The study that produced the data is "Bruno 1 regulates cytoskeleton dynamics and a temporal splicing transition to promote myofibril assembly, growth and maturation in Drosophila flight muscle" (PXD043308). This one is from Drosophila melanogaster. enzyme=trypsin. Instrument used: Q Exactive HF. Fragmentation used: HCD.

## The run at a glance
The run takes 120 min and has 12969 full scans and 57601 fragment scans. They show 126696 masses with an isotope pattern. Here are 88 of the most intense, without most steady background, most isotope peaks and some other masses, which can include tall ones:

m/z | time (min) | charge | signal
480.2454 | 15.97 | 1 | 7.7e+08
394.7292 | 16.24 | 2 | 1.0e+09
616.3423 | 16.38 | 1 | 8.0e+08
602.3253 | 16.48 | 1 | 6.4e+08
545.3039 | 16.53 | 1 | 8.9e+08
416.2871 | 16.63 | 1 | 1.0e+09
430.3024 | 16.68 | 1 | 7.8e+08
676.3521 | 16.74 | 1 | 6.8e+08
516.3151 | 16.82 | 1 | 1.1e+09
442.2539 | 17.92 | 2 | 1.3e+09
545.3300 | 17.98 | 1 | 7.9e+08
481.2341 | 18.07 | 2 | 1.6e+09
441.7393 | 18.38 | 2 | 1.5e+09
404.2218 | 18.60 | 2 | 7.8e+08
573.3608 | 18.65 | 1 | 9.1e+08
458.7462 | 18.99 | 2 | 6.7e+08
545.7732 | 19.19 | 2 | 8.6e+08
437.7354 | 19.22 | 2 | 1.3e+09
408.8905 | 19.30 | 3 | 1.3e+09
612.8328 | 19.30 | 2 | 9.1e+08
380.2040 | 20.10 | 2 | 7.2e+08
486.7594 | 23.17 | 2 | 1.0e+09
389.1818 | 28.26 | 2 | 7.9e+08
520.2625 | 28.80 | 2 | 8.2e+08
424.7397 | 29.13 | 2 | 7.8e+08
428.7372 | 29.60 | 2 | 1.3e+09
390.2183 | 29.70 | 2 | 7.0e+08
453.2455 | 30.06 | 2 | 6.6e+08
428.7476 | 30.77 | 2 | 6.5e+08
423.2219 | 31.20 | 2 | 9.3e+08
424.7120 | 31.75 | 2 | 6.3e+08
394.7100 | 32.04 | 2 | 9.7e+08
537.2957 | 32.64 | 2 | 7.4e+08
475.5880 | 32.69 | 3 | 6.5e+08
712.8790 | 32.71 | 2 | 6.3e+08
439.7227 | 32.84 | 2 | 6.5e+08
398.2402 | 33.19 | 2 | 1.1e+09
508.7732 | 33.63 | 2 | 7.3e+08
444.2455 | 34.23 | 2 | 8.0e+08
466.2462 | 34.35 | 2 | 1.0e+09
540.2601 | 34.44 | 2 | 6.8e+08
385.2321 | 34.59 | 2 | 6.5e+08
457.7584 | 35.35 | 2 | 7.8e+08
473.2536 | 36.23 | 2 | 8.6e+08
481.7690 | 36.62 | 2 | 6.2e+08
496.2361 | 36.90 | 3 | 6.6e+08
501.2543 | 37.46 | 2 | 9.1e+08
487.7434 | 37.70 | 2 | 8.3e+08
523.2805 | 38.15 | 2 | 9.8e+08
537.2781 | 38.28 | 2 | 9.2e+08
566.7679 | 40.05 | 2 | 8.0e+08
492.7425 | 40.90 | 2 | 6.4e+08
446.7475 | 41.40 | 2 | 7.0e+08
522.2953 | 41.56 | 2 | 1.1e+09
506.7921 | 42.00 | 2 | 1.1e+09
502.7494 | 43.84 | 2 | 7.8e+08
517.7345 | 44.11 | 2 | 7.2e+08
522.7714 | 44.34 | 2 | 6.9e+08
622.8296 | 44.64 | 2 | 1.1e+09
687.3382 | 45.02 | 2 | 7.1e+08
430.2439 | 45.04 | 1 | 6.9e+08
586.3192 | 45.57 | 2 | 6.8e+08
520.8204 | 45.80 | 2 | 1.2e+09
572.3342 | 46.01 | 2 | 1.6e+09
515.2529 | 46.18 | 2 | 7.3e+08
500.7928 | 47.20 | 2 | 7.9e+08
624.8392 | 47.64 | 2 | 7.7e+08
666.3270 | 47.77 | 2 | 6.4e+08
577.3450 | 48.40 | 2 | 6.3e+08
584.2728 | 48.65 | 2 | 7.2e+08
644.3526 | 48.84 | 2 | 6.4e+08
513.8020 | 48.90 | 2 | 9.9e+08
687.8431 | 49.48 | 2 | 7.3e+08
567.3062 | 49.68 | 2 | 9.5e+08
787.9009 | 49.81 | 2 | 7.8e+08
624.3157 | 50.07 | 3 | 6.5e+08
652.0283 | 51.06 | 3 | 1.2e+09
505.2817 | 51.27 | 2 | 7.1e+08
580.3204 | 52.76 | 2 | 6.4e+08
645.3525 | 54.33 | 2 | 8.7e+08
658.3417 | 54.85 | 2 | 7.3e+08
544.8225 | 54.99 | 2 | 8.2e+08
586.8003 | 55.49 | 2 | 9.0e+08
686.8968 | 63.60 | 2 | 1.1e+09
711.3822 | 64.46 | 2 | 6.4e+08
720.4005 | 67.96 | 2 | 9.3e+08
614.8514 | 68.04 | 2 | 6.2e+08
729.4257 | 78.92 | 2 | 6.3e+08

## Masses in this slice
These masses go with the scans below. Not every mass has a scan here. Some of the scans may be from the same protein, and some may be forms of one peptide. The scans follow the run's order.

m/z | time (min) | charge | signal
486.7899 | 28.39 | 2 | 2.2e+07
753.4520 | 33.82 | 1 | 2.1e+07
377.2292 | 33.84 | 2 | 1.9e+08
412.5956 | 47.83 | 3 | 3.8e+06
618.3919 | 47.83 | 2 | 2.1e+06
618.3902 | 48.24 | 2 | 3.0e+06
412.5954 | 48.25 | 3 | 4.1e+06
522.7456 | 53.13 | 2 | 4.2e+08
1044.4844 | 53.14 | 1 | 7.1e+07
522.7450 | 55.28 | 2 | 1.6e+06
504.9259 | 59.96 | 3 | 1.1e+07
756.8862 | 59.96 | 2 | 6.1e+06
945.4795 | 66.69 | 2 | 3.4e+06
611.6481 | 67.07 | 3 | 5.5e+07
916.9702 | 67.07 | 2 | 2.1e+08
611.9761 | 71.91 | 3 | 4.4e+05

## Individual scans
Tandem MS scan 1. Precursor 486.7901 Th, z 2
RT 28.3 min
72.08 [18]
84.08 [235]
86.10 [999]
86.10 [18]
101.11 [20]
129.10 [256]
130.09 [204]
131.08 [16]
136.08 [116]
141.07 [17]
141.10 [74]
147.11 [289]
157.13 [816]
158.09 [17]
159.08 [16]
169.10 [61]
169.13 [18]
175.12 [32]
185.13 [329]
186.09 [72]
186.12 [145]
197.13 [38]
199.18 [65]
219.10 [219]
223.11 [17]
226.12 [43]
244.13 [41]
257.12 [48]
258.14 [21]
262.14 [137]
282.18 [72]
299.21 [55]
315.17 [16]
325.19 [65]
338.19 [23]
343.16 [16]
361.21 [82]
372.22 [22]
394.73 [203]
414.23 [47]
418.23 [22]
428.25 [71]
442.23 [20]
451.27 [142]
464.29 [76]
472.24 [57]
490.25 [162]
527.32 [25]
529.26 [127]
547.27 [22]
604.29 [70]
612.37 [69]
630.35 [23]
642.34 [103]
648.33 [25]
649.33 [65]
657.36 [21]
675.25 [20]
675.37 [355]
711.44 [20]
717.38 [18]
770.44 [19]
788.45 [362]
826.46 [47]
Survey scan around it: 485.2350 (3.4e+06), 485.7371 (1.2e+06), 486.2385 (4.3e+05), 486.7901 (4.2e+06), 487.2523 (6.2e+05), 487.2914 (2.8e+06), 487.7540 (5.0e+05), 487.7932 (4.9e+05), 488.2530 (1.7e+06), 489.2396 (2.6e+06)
Peptide call: ALIK[+57.0215]EVDK 0.75
Fragment ions: imm V = 72.08, imm K-NH3 = 84.08, imm L/I = 86.10, imm K = 101.11, y1-H2O = 129.10, y1-NH3 = 130.09, y1 = 147.11, a2 = 157.13, b2 = 185.13, y2-H2O = 244.13, y2 = 262.14, int. IK[+57.0215] = 299.21, int. K[+57.0215]E = 315.17, y5++ = 338.19, y3 = 361.21, y6++ = 394.73, int. K[+57.0215]EV = 414.23, int. IK[+57.0215]E = 428.25, y7++ = 451.27, y4-H2O = 472.24, y4 = 490.25, int. IK[+57.0215]EV = 527.32, int. K[+57.0215]EVD = 529.26, b5 = 612.37, y5-H2O = 657.36, y5 = 675.37, b6 = 711.44, y6-H2O = 770.44, y6 = 788.45, b7 = 826.46

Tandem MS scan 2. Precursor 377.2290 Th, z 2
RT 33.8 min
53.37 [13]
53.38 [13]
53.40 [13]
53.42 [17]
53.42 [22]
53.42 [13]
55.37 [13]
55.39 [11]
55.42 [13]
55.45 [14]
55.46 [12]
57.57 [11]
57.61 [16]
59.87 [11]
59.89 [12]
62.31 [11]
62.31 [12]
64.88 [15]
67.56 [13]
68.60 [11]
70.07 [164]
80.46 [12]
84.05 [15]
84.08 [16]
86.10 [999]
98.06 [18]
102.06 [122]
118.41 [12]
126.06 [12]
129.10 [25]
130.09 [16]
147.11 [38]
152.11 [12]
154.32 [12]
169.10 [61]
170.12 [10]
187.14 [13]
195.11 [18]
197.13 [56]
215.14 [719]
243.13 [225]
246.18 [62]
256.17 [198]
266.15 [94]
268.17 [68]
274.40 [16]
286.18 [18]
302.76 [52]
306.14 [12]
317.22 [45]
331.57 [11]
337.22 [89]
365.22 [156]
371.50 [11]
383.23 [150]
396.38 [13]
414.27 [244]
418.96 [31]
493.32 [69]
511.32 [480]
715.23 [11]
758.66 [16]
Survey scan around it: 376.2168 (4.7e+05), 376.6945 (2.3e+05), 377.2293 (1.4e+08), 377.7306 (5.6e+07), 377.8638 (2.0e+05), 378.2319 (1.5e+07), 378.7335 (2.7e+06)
Peptide call: LEPPAVK 0.95
Fragment ions: imm P = 70.07, imm E-H2O = 84.05, imm K-NH3 = 84.08, imm L/I = 86.10, imm E = 102.06, y1-H2O = 129.10, y1-NH3 = 130.09, y1 = 147.11, int. PA = 169.10, int. PP = 195.11, a2 = 215.14, b2 = 243.13, y2 = 246.18, y5++ = 256.17, int. PPA = 266.15, int. PAV = 268.17, y3 = 317.22, int. PPAV = 365.22, y4 = 414.27, y5 = 511.32

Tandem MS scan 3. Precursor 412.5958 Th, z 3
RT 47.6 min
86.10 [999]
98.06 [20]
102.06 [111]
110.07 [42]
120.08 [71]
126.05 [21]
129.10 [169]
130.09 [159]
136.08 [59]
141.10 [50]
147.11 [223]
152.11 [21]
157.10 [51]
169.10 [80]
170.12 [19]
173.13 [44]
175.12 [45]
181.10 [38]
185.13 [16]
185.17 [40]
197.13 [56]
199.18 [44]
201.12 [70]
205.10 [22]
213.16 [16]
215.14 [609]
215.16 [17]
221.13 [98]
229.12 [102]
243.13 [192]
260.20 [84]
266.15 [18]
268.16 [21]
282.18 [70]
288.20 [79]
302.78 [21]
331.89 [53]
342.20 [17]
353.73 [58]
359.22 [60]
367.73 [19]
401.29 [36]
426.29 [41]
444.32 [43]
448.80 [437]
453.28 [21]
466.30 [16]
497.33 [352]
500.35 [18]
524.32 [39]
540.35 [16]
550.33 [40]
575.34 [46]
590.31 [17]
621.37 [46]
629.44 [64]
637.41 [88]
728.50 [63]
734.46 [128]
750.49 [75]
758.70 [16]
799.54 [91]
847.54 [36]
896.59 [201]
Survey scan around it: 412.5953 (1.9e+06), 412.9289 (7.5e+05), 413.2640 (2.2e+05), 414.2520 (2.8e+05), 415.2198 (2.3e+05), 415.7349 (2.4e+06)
Against scan 2, the neutral mass is about 482.32 Da heavier. Shared peaks include that scan's b2 and y1. Moved by the same mass, divided by the ion's charge: that scan's y2 to 728.50 (y6 here), y3 to 799.54 (y7 here), y4 to 896.59 (y8 here), y5++ to 497.33 (y9++ here).
Peptide call: LEPPAVK[+57.0215]ALIK 0.90
Fragment ions: imm L/I = 86.10, imm E = 102.06, y1-H2O = 129.10, y1-NH3 = 130.09, int. PA-CO = 141.10, y1 = 147.11, int. PA = 169.10, int. AL = 185.13, a2 = 215.14, b2 = 243.13, y2 = 260.20, int. PPA = 266.15, int. PAV = 268.16, y9+++ = 331.89, y4 = 444.32, y8++ = 448.80, int. PAVK[+57.0215] = 453.28, y9++ = 497.33, int. PAVK[+57.0215]A = 524.32, int. PPAVK[+57.0215] = 550.33, int. PPAVK[+57.0215]A = 621.37, y5 = 629.44, int. PAVK[+57.0215]AL = 637.41, y6 = 728.50, y7 = 799.54, y8 = 896.59

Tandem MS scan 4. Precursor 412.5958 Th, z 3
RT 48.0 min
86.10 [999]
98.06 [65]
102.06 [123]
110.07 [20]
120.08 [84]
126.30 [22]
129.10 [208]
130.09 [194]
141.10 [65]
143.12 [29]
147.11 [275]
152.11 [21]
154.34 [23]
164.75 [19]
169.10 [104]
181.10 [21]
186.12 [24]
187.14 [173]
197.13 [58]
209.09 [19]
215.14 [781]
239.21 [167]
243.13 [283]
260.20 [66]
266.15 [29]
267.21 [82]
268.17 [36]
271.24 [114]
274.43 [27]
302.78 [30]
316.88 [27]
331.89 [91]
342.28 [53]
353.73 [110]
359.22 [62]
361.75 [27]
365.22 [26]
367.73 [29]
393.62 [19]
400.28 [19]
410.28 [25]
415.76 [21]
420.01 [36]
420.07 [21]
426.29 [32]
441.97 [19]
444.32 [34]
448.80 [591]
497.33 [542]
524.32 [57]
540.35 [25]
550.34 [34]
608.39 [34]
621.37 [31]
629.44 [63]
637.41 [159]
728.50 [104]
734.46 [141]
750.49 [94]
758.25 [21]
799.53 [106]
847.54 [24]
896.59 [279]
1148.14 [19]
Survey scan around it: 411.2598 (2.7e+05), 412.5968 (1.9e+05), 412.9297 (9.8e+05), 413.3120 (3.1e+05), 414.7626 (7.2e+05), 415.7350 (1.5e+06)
The same precursor as scan 3 and at about the same time. The peaks in common include scan 3's y2, y4, y5, y6, y8, y8++, y9++ and y9+++.
Peptide call: LEPPAVK[+57.0215]ALIK 0.90
Fragment ions: imm L/I = 86.10, imm E = 102.06, y1-H2O = 129.10, y1-NH3 = 130.09, int. PA-CO = 141.10, y1 = 147.11, int. PA = 169.10, y3++ = 187.14, a2 = 215.14, b2 = 243.13, y2 = 260.20, int. PPA = 266.15, int. PAV = 268.17, y9+++ = 331.89, y7++ = 400.28, y4 = 444.32, y8++ = 448.80, y9++ = 497.33, int. PAVK[+57.0215]A = 524.32, int. PPAVK[+57.0215] = 550.34, int. PPAVK[+57.0215]A = 621.37, y5 = 629.44, int. PAVK[+57.0215]AL = 637.41, y6 = 728.50, y8 = 896.59

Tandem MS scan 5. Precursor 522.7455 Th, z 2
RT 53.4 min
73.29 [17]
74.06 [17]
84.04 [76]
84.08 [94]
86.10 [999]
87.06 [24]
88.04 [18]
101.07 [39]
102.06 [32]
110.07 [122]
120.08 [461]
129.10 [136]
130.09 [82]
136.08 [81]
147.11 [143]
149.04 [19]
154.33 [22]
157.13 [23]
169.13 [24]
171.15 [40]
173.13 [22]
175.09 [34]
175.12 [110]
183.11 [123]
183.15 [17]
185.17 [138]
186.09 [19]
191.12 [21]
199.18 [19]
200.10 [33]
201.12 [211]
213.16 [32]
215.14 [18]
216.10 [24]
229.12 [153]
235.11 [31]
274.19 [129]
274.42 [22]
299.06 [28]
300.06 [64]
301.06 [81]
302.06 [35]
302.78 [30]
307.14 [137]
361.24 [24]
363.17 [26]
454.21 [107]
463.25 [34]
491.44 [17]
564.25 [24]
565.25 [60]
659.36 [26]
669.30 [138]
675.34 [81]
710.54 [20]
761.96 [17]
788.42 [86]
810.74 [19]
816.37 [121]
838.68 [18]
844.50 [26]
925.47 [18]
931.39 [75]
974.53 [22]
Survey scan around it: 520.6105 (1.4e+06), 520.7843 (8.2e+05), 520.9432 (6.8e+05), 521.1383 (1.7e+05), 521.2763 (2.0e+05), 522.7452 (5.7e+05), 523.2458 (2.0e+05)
Peptide call: LDFSQFC[+57.0215]K 0.99
Fragment ions: imm Q-NH3 = 84.04, imm K-NH3 = 84.08, imm L/I = 86.10, imm D = 88.04, imm Q = 101.07, imm F = 120.08, y1-H2O = 129.10, y1-NH3 = 130.09, y1 = 147.11, a2 = 201.12, int. SQ = 216.10, b2 = 229.12, int. FS = 235.11, y2 = 307.14, int. FSQ = 363.17, y3 = 454.21, y4-NH3 = 565.25, y5 = 669.30, y6 = 816.37, y7 = 931.39

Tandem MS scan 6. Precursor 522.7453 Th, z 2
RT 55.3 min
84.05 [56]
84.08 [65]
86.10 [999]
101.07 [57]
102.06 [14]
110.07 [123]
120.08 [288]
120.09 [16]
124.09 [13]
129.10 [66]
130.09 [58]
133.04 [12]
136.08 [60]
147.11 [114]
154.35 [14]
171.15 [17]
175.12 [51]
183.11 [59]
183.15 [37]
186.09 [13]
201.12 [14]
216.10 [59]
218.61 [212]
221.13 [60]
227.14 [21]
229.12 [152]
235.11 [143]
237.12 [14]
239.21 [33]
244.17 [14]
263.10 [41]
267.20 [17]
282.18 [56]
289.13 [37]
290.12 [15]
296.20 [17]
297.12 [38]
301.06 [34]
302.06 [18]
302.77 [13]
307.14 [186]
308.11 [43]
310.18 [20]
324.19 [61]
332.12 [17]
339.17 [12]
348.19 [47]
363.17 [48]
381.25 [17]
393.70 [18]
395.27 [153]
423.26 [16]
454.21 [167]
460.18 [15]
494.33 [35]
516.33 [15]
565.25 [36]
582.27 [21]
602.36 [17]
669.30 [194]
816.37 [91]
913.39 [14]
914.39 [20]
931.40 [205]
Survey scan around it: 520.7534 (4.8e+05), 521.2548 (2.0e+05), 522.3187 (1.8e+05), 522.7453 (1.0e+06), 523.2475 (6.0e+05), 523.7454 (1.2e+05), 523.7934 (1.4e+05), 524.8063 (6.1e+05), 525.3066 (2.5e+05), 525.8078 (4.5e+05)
Same precursor as scan 5, but 2 min later. Shared peaks include that scan's b2, y1, y2, y3, y5, y6 and y7.
Peptide call: LDFSQFC[+57.0215]K 0.99
Fragment ions: imm Q-NH3 = 84.05, imm K-NH3 = 84.08, imm L/I = 86.10, imm Q = 101.07, imm F = 120.08, y1-H2O = 129.10, y1-NH3 = 130.09, imm C(cam) = 133.04, y1 = 147.11, a2 = 201.12, int. SQ = 216.10, b2 = 229.12, int. FS = 235.11, int. DF = 263.10, y2-H2O = 289.13, y2-NH3 = 290.12, y2 = 307.14, int. FC[+57.0215] = 308.11, a3 = 348.19, int. FSQ = 363.17, y3 = 454.21, y4 = 582.27, y5 = 669.30, y6 = 816.37, y7-H2O = 913.39, y7 = 931.40

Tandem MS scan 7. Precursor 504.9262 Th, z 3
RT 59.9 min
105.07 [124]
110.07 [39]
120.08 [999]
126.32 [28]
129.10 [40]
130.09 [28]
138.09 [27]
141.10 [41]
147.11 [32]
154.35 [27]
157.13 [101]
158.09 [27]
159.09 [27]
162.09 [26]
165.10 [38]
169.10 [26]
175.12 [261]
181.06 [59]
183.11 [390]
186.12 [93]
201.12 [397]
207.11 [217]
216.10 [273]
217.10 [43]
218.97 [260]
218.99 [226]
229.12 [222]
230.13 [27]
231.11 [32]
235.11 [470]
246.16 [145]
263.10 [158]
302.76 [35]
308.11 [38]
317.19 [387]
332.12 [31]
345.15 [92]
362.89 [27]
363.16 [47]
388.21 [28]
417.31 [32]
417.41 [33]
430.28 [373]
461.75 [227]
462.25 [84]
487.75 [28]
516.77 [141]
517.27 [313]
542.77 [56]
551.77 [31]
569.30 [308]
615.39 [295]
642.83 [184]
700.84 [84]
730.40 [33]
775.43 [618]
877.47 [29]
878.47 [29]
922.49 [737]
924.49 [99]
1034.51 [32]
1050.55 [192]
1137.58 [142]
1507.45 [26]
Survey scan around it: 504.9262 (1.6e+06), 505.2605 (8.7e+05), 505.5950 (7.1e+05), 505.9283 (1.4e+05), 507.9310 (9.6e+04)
Relative to scan 5, the neutral mass is about 468.28 Da heavier. The peaks in common include scan 5's b2. Shifted by that mass: that scan's y1 to 615.39 (y5 here), y2 to 775.43 (y6 here), y3 to 922.49 (y7 here), y5 to 1137.58 (y9 here).
Peptide call: LDFSQFC[+57.0215]K[+57.0215]LAAR 0.90
Fragment ions: imm F = 120.08, y1-NH3 = 158.09, y1 = 175.12, a2 = 201.12, int. FS-CO = 207.11, int. SQ = 216.10, int. FS-H2O = 217.10, b2 = 229.12, int. FS = 235.11, y2 = 246.16, int. DF = 263.10, int. FC[+57.0215] = 308.11, y3 = 317.19, int. FSQ-H2O = 345.15, int. FSQ = 363.16, y6++ = 388.21, y4 = 430.28, y7++ = 461.75, y8-NH3++ = 517.27, y9++ = 569.30, y5 = 615.39, y10++ = 642.83, y6 = 775.43, y7 = 922.49, y8 = 1050.55, y9 = 1137.58

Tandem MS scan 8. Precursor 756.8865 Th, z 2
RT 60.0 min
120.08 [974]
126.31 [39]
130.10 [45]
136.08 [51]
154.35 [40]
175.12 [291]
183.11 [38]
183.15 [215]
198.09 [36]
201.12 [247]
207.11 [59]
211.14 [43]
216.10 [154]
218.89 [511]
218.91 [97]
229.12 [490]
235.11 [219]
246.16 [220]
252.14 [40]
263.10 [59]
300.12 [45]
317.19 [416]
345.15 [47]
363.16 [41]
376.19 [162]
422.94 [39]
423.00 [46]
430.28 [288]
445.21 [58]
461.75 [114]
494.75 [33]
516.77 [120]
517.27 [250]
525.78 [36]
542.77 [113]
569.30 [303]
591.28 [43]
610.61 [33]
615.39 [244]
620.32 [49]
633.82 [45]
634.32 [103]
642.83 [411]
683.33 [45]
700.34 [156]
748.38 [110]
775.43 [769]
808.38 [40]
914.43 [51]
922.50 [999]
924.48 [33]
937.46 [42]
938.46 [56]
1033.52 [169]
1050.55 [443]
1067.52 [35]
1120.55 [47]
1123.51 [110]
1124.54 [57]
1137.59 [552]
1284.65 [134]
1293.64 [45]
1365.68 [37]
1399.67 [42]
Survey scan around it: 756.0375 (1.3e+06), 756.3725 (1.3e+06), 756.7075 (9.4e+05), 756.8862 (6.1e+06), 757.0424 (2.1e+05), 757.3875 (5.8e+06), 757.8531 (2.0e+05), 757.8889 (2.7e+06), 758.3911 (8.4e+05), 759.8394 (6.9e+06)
The same neutral mass as scan 7, in a different charge state and at about the same time. Recurring here: that scan's y5, y6, y7, y7++, y8, y9, y9++ and y10++.
Peptide call: LDFSQFC[+57.0215]K[+57.0215]LAAR 0.90
Fragment ions: imm F = 120.08, y1 = 175.12, int. SQ-H2O = 198.09, a2 = 201.12, int. FS-CO = 207.11, int. SQ = 216.10, b2 = 229.12, int. FS = 235.11, y2 = 246.16, int. DF = 263.10, y3 = 317.19, int. FSQ-H2O = 345.15, int. FSQ = 363.16, b3 = 376.19, y4 = 430.28, b4-H2O = 445.21, y7++ = 461.75, y8-NH3++ = 517.27, y8++ = 525.78, y9++ = 569.30, b5 = 591.28, y5 = 615.39, y10-H2O++ = 633.82, y10++ = 642.83, y11++ = 700.34, prec-NH3++ = 748.38, y6 = 775.43, y7 = 922.50, y8-NH3 = 1033.52, y8 = 1050.55, y9-NH3 = 1120.55, y9 = 1137.59, y10 = 1284.65, y11 = 1399.67

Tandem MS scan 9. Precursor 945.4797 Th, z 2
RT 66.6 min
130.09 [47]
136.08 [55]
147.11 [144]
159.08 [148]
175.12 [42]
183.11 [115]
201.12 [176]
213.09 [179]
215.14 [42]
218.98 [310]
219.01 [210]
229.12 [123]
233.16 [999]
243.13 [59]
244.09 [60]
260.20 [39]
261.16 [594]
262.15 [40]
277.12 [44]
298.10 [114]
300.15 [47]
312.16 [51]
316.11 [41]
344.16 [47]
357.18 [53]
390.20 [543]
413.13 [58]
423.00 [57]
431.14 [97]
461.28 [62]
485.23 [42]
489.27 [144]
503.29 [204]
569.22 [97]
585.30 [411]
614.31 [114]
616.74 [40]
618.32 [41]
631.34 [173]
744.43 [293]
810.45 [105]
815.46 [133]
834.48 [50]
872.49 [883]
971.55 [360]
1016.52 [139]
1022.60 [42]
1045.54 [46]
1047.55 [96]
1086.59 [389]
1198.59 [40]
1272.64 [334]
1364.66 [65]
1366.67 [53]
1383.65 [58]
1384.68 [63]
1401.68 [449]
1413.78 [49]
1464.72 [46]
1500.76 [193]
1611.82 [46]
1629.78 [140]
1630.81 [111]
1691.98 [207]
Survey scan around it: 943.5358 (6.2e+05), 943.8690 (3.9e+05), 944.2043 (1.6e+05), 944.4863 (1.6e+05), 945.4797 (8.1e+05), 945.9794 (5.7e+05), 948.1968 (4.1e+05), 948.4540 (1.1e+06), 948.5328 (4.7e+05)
Peptide call: FIEVEE[+57.0215]DVGALQNELK 0.75
Fragment ions: y1-NH3 = 130.09, y1 = 147.11, int. EV-CO = 201.12, int. IE-CO = 215.14, int. EV = 229.12, a2 = 233.16, int. IE = 243.13, int. NE = 244.09, y2 = 260.20, b2 = 261.16, int. EE[+57.0215]-H2O = 298.10, int. EE[+57.0215] = 316.11, int. NEL = 357.18, b3 = 390.20, int. EE[+57.0215]D-H2O = 413.13, int. EE[+57.0215]D = 431.14, int. LQNE = 485.23, b4 = 489.27, y4 = 503.29, y5-NH3 = 614.31, b5 = 618.32, y5 = 631.34, y6 = 744.43, y7 = 815.46, y8 = 872.49, y9 = 971.55, y10 = 1086.59, y11 = 1272.64, y12-NH3 = 1384.68, y12 = 1401.68, y13 = 1500.76

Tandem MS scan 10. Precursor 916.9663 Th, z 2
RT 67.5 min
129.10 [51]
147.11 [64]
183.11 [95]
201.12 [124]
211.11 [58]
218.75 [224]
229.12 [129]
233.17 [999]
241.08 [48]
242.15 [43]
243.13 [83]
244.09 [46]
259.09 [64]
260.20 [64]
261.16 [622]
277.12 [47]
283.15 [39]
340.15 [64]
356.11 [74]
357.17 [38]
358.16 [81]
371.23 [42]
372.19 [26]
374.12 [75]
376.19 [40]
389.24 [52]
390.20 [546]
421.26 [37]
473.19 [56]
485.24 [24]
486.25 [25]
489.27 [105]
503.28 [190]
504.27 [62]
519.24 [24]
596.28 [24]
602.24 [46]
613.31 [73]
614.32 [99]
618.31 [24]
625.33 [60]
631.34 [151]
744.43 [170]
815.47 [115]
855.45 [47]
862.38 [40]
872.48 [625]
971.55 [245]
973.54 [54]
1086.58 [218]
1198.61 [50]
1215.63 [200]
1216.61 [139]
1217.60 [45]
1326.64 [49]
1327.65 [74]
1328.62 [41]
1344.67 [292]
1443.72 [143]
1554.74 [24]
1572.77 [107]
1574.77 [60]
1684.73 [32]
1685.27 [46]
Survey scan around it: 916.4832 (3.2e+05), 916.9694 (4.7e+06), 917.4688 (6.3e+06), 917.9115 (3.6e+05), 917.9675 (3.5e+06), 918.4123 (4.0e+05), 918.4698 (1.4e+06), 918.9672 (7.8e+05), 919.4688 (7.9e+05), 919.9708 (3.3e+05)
Peptide call: FIEVEEDVGALQNELK 0.99
Fragment ions: y1-H2O = 129.10, y1 = 147.11, int. EV-CO = 201.12, int. EV-H2O = 211.11, int. EV = 229.12, a2 = 233.17, int. EE-H2O = 241.08, int. LQ = 242.15, int. IE = 243.13, int. NE = 244.09, int. EE = 259.09, y2 = 260.20, b2 = 261.16, int. EVE-H2O = 340.15, int. EED-H2O = 356.11, int. NEL = 357.17, int. EVE = 358.16, y3-H2O = 371.23, b3-H2O = 372.19, int. EED = 374.12, y3 = 389.24, b3 = 390.20, int. VEED = 473.19, int. LQNE = 485.24, y4-NH3 = 486.25, b4 = 489.27, y4 = 503.28, y5-NH3 = 614.32, b5 = 618.31, y5 = 631.34, y6 = 744.43, y7 = 815.47, y8-NH3 = 855.45, b7 = 862.38, y8 = 872.48, y9 = 971.55, y10 = 1086.58, y11-NH3 = 1198.61, y11 = 1215.63, y12-NH3 = 1327.65, y12 = 1344.67, y13 = 1443.72, y14 = 1572.77

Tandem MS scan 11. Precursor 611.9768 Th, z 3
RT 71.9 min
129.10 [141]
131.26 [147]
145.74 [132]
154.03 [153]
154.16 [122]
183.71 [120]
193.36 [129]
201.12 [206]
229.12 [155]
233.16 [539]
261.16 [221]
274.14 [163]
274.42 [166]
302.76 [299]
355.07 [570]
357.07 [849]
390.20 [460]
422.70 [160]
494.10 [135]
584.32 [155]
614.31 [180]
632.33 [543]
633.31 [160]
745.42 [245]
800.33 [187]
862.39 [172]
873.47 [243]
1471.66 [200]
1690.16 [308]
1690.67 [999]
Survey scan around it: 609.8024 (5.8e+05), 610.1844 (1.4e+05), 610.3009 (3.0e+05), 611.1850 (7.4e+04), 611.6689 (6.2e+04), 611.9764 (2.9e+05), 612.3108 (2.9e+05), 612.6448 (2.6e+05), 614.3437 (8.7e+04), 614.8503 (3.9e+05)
Peptide call: FIEVEEDVGALQN[+0.9840]ELK 0.45 or FIEVEEDVGALQ[+0.9840]NELK 0.40
Fragment ions, taking the likeliest candidate: y1-H2O = 129.10, a2 = 233.16, b2 = 261.16, b3 = 390.20, y5-H2O = 614.31, y5 = 632.33, y6 = 745.42, b7 = 862.39, y8 = 873.47

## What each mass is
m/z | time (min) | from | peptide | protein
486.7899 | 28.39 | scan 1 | ALIK[+57.0215]EVDK (uncertain) | TpnC4, if the peptide is right
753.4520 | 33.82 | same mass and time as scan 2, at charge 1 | LEPPAVK | TpnC4
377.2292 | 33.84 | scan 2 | LEPPAVK | TpnC4
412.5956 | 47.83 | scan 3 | LEPPAVK[+57.0215]ALIK | TpnC4
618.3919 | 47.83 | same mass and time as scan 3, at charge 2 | LEPPAVK[+57.0215]ALIK | TpnC4
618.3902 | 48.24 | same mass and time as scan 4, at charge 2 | LEPPAVK[+57.0215]ALIK | TpnC4
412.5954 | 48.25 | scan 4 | LEPPAVK[+57.0215]ALIK | TpnC4
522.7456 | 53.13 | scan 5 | LDFSQFC[+57.0215]K | TpnC4
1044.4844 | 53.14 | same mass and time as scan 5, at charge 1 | LDFSQFC[+57.0215]K | TpnC4
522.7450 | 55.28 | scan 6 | LDFSQFC[+57.0215]K | TpnC4
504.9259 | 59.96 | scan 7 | LDFSQFC[+57.0215]K[+57.0215]LAAR | TpnC4
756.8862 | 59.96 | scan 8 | LDFSQFC[+57.0215]K[+57.0215]LAAR | TpnC4
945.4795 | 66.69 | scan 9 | FIEVEE[+57.0215]DVGALQNELK (uncertain) | TpnC4, if the peptide is right
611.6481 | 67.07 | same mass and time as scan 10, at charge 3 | FIEVEEDVGALQNELK | TpnC4
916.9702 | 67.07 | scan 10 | FIEVEEDVGALQNELK | TpnC4
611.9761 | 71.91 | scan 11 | FIEVEEDVGALQN[+0.9840]ELK (site uncertain) | TpnC4

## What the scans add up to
- Scans 2, 3, 4, 5, 6, 7, 8, 10 and 11: 5 peptides of RH03361p (TpnC4, Q8SZM6). These scans cover residues 45-55 and 65-92 of its 153 residues. Scans 1 and 9 may belong here too.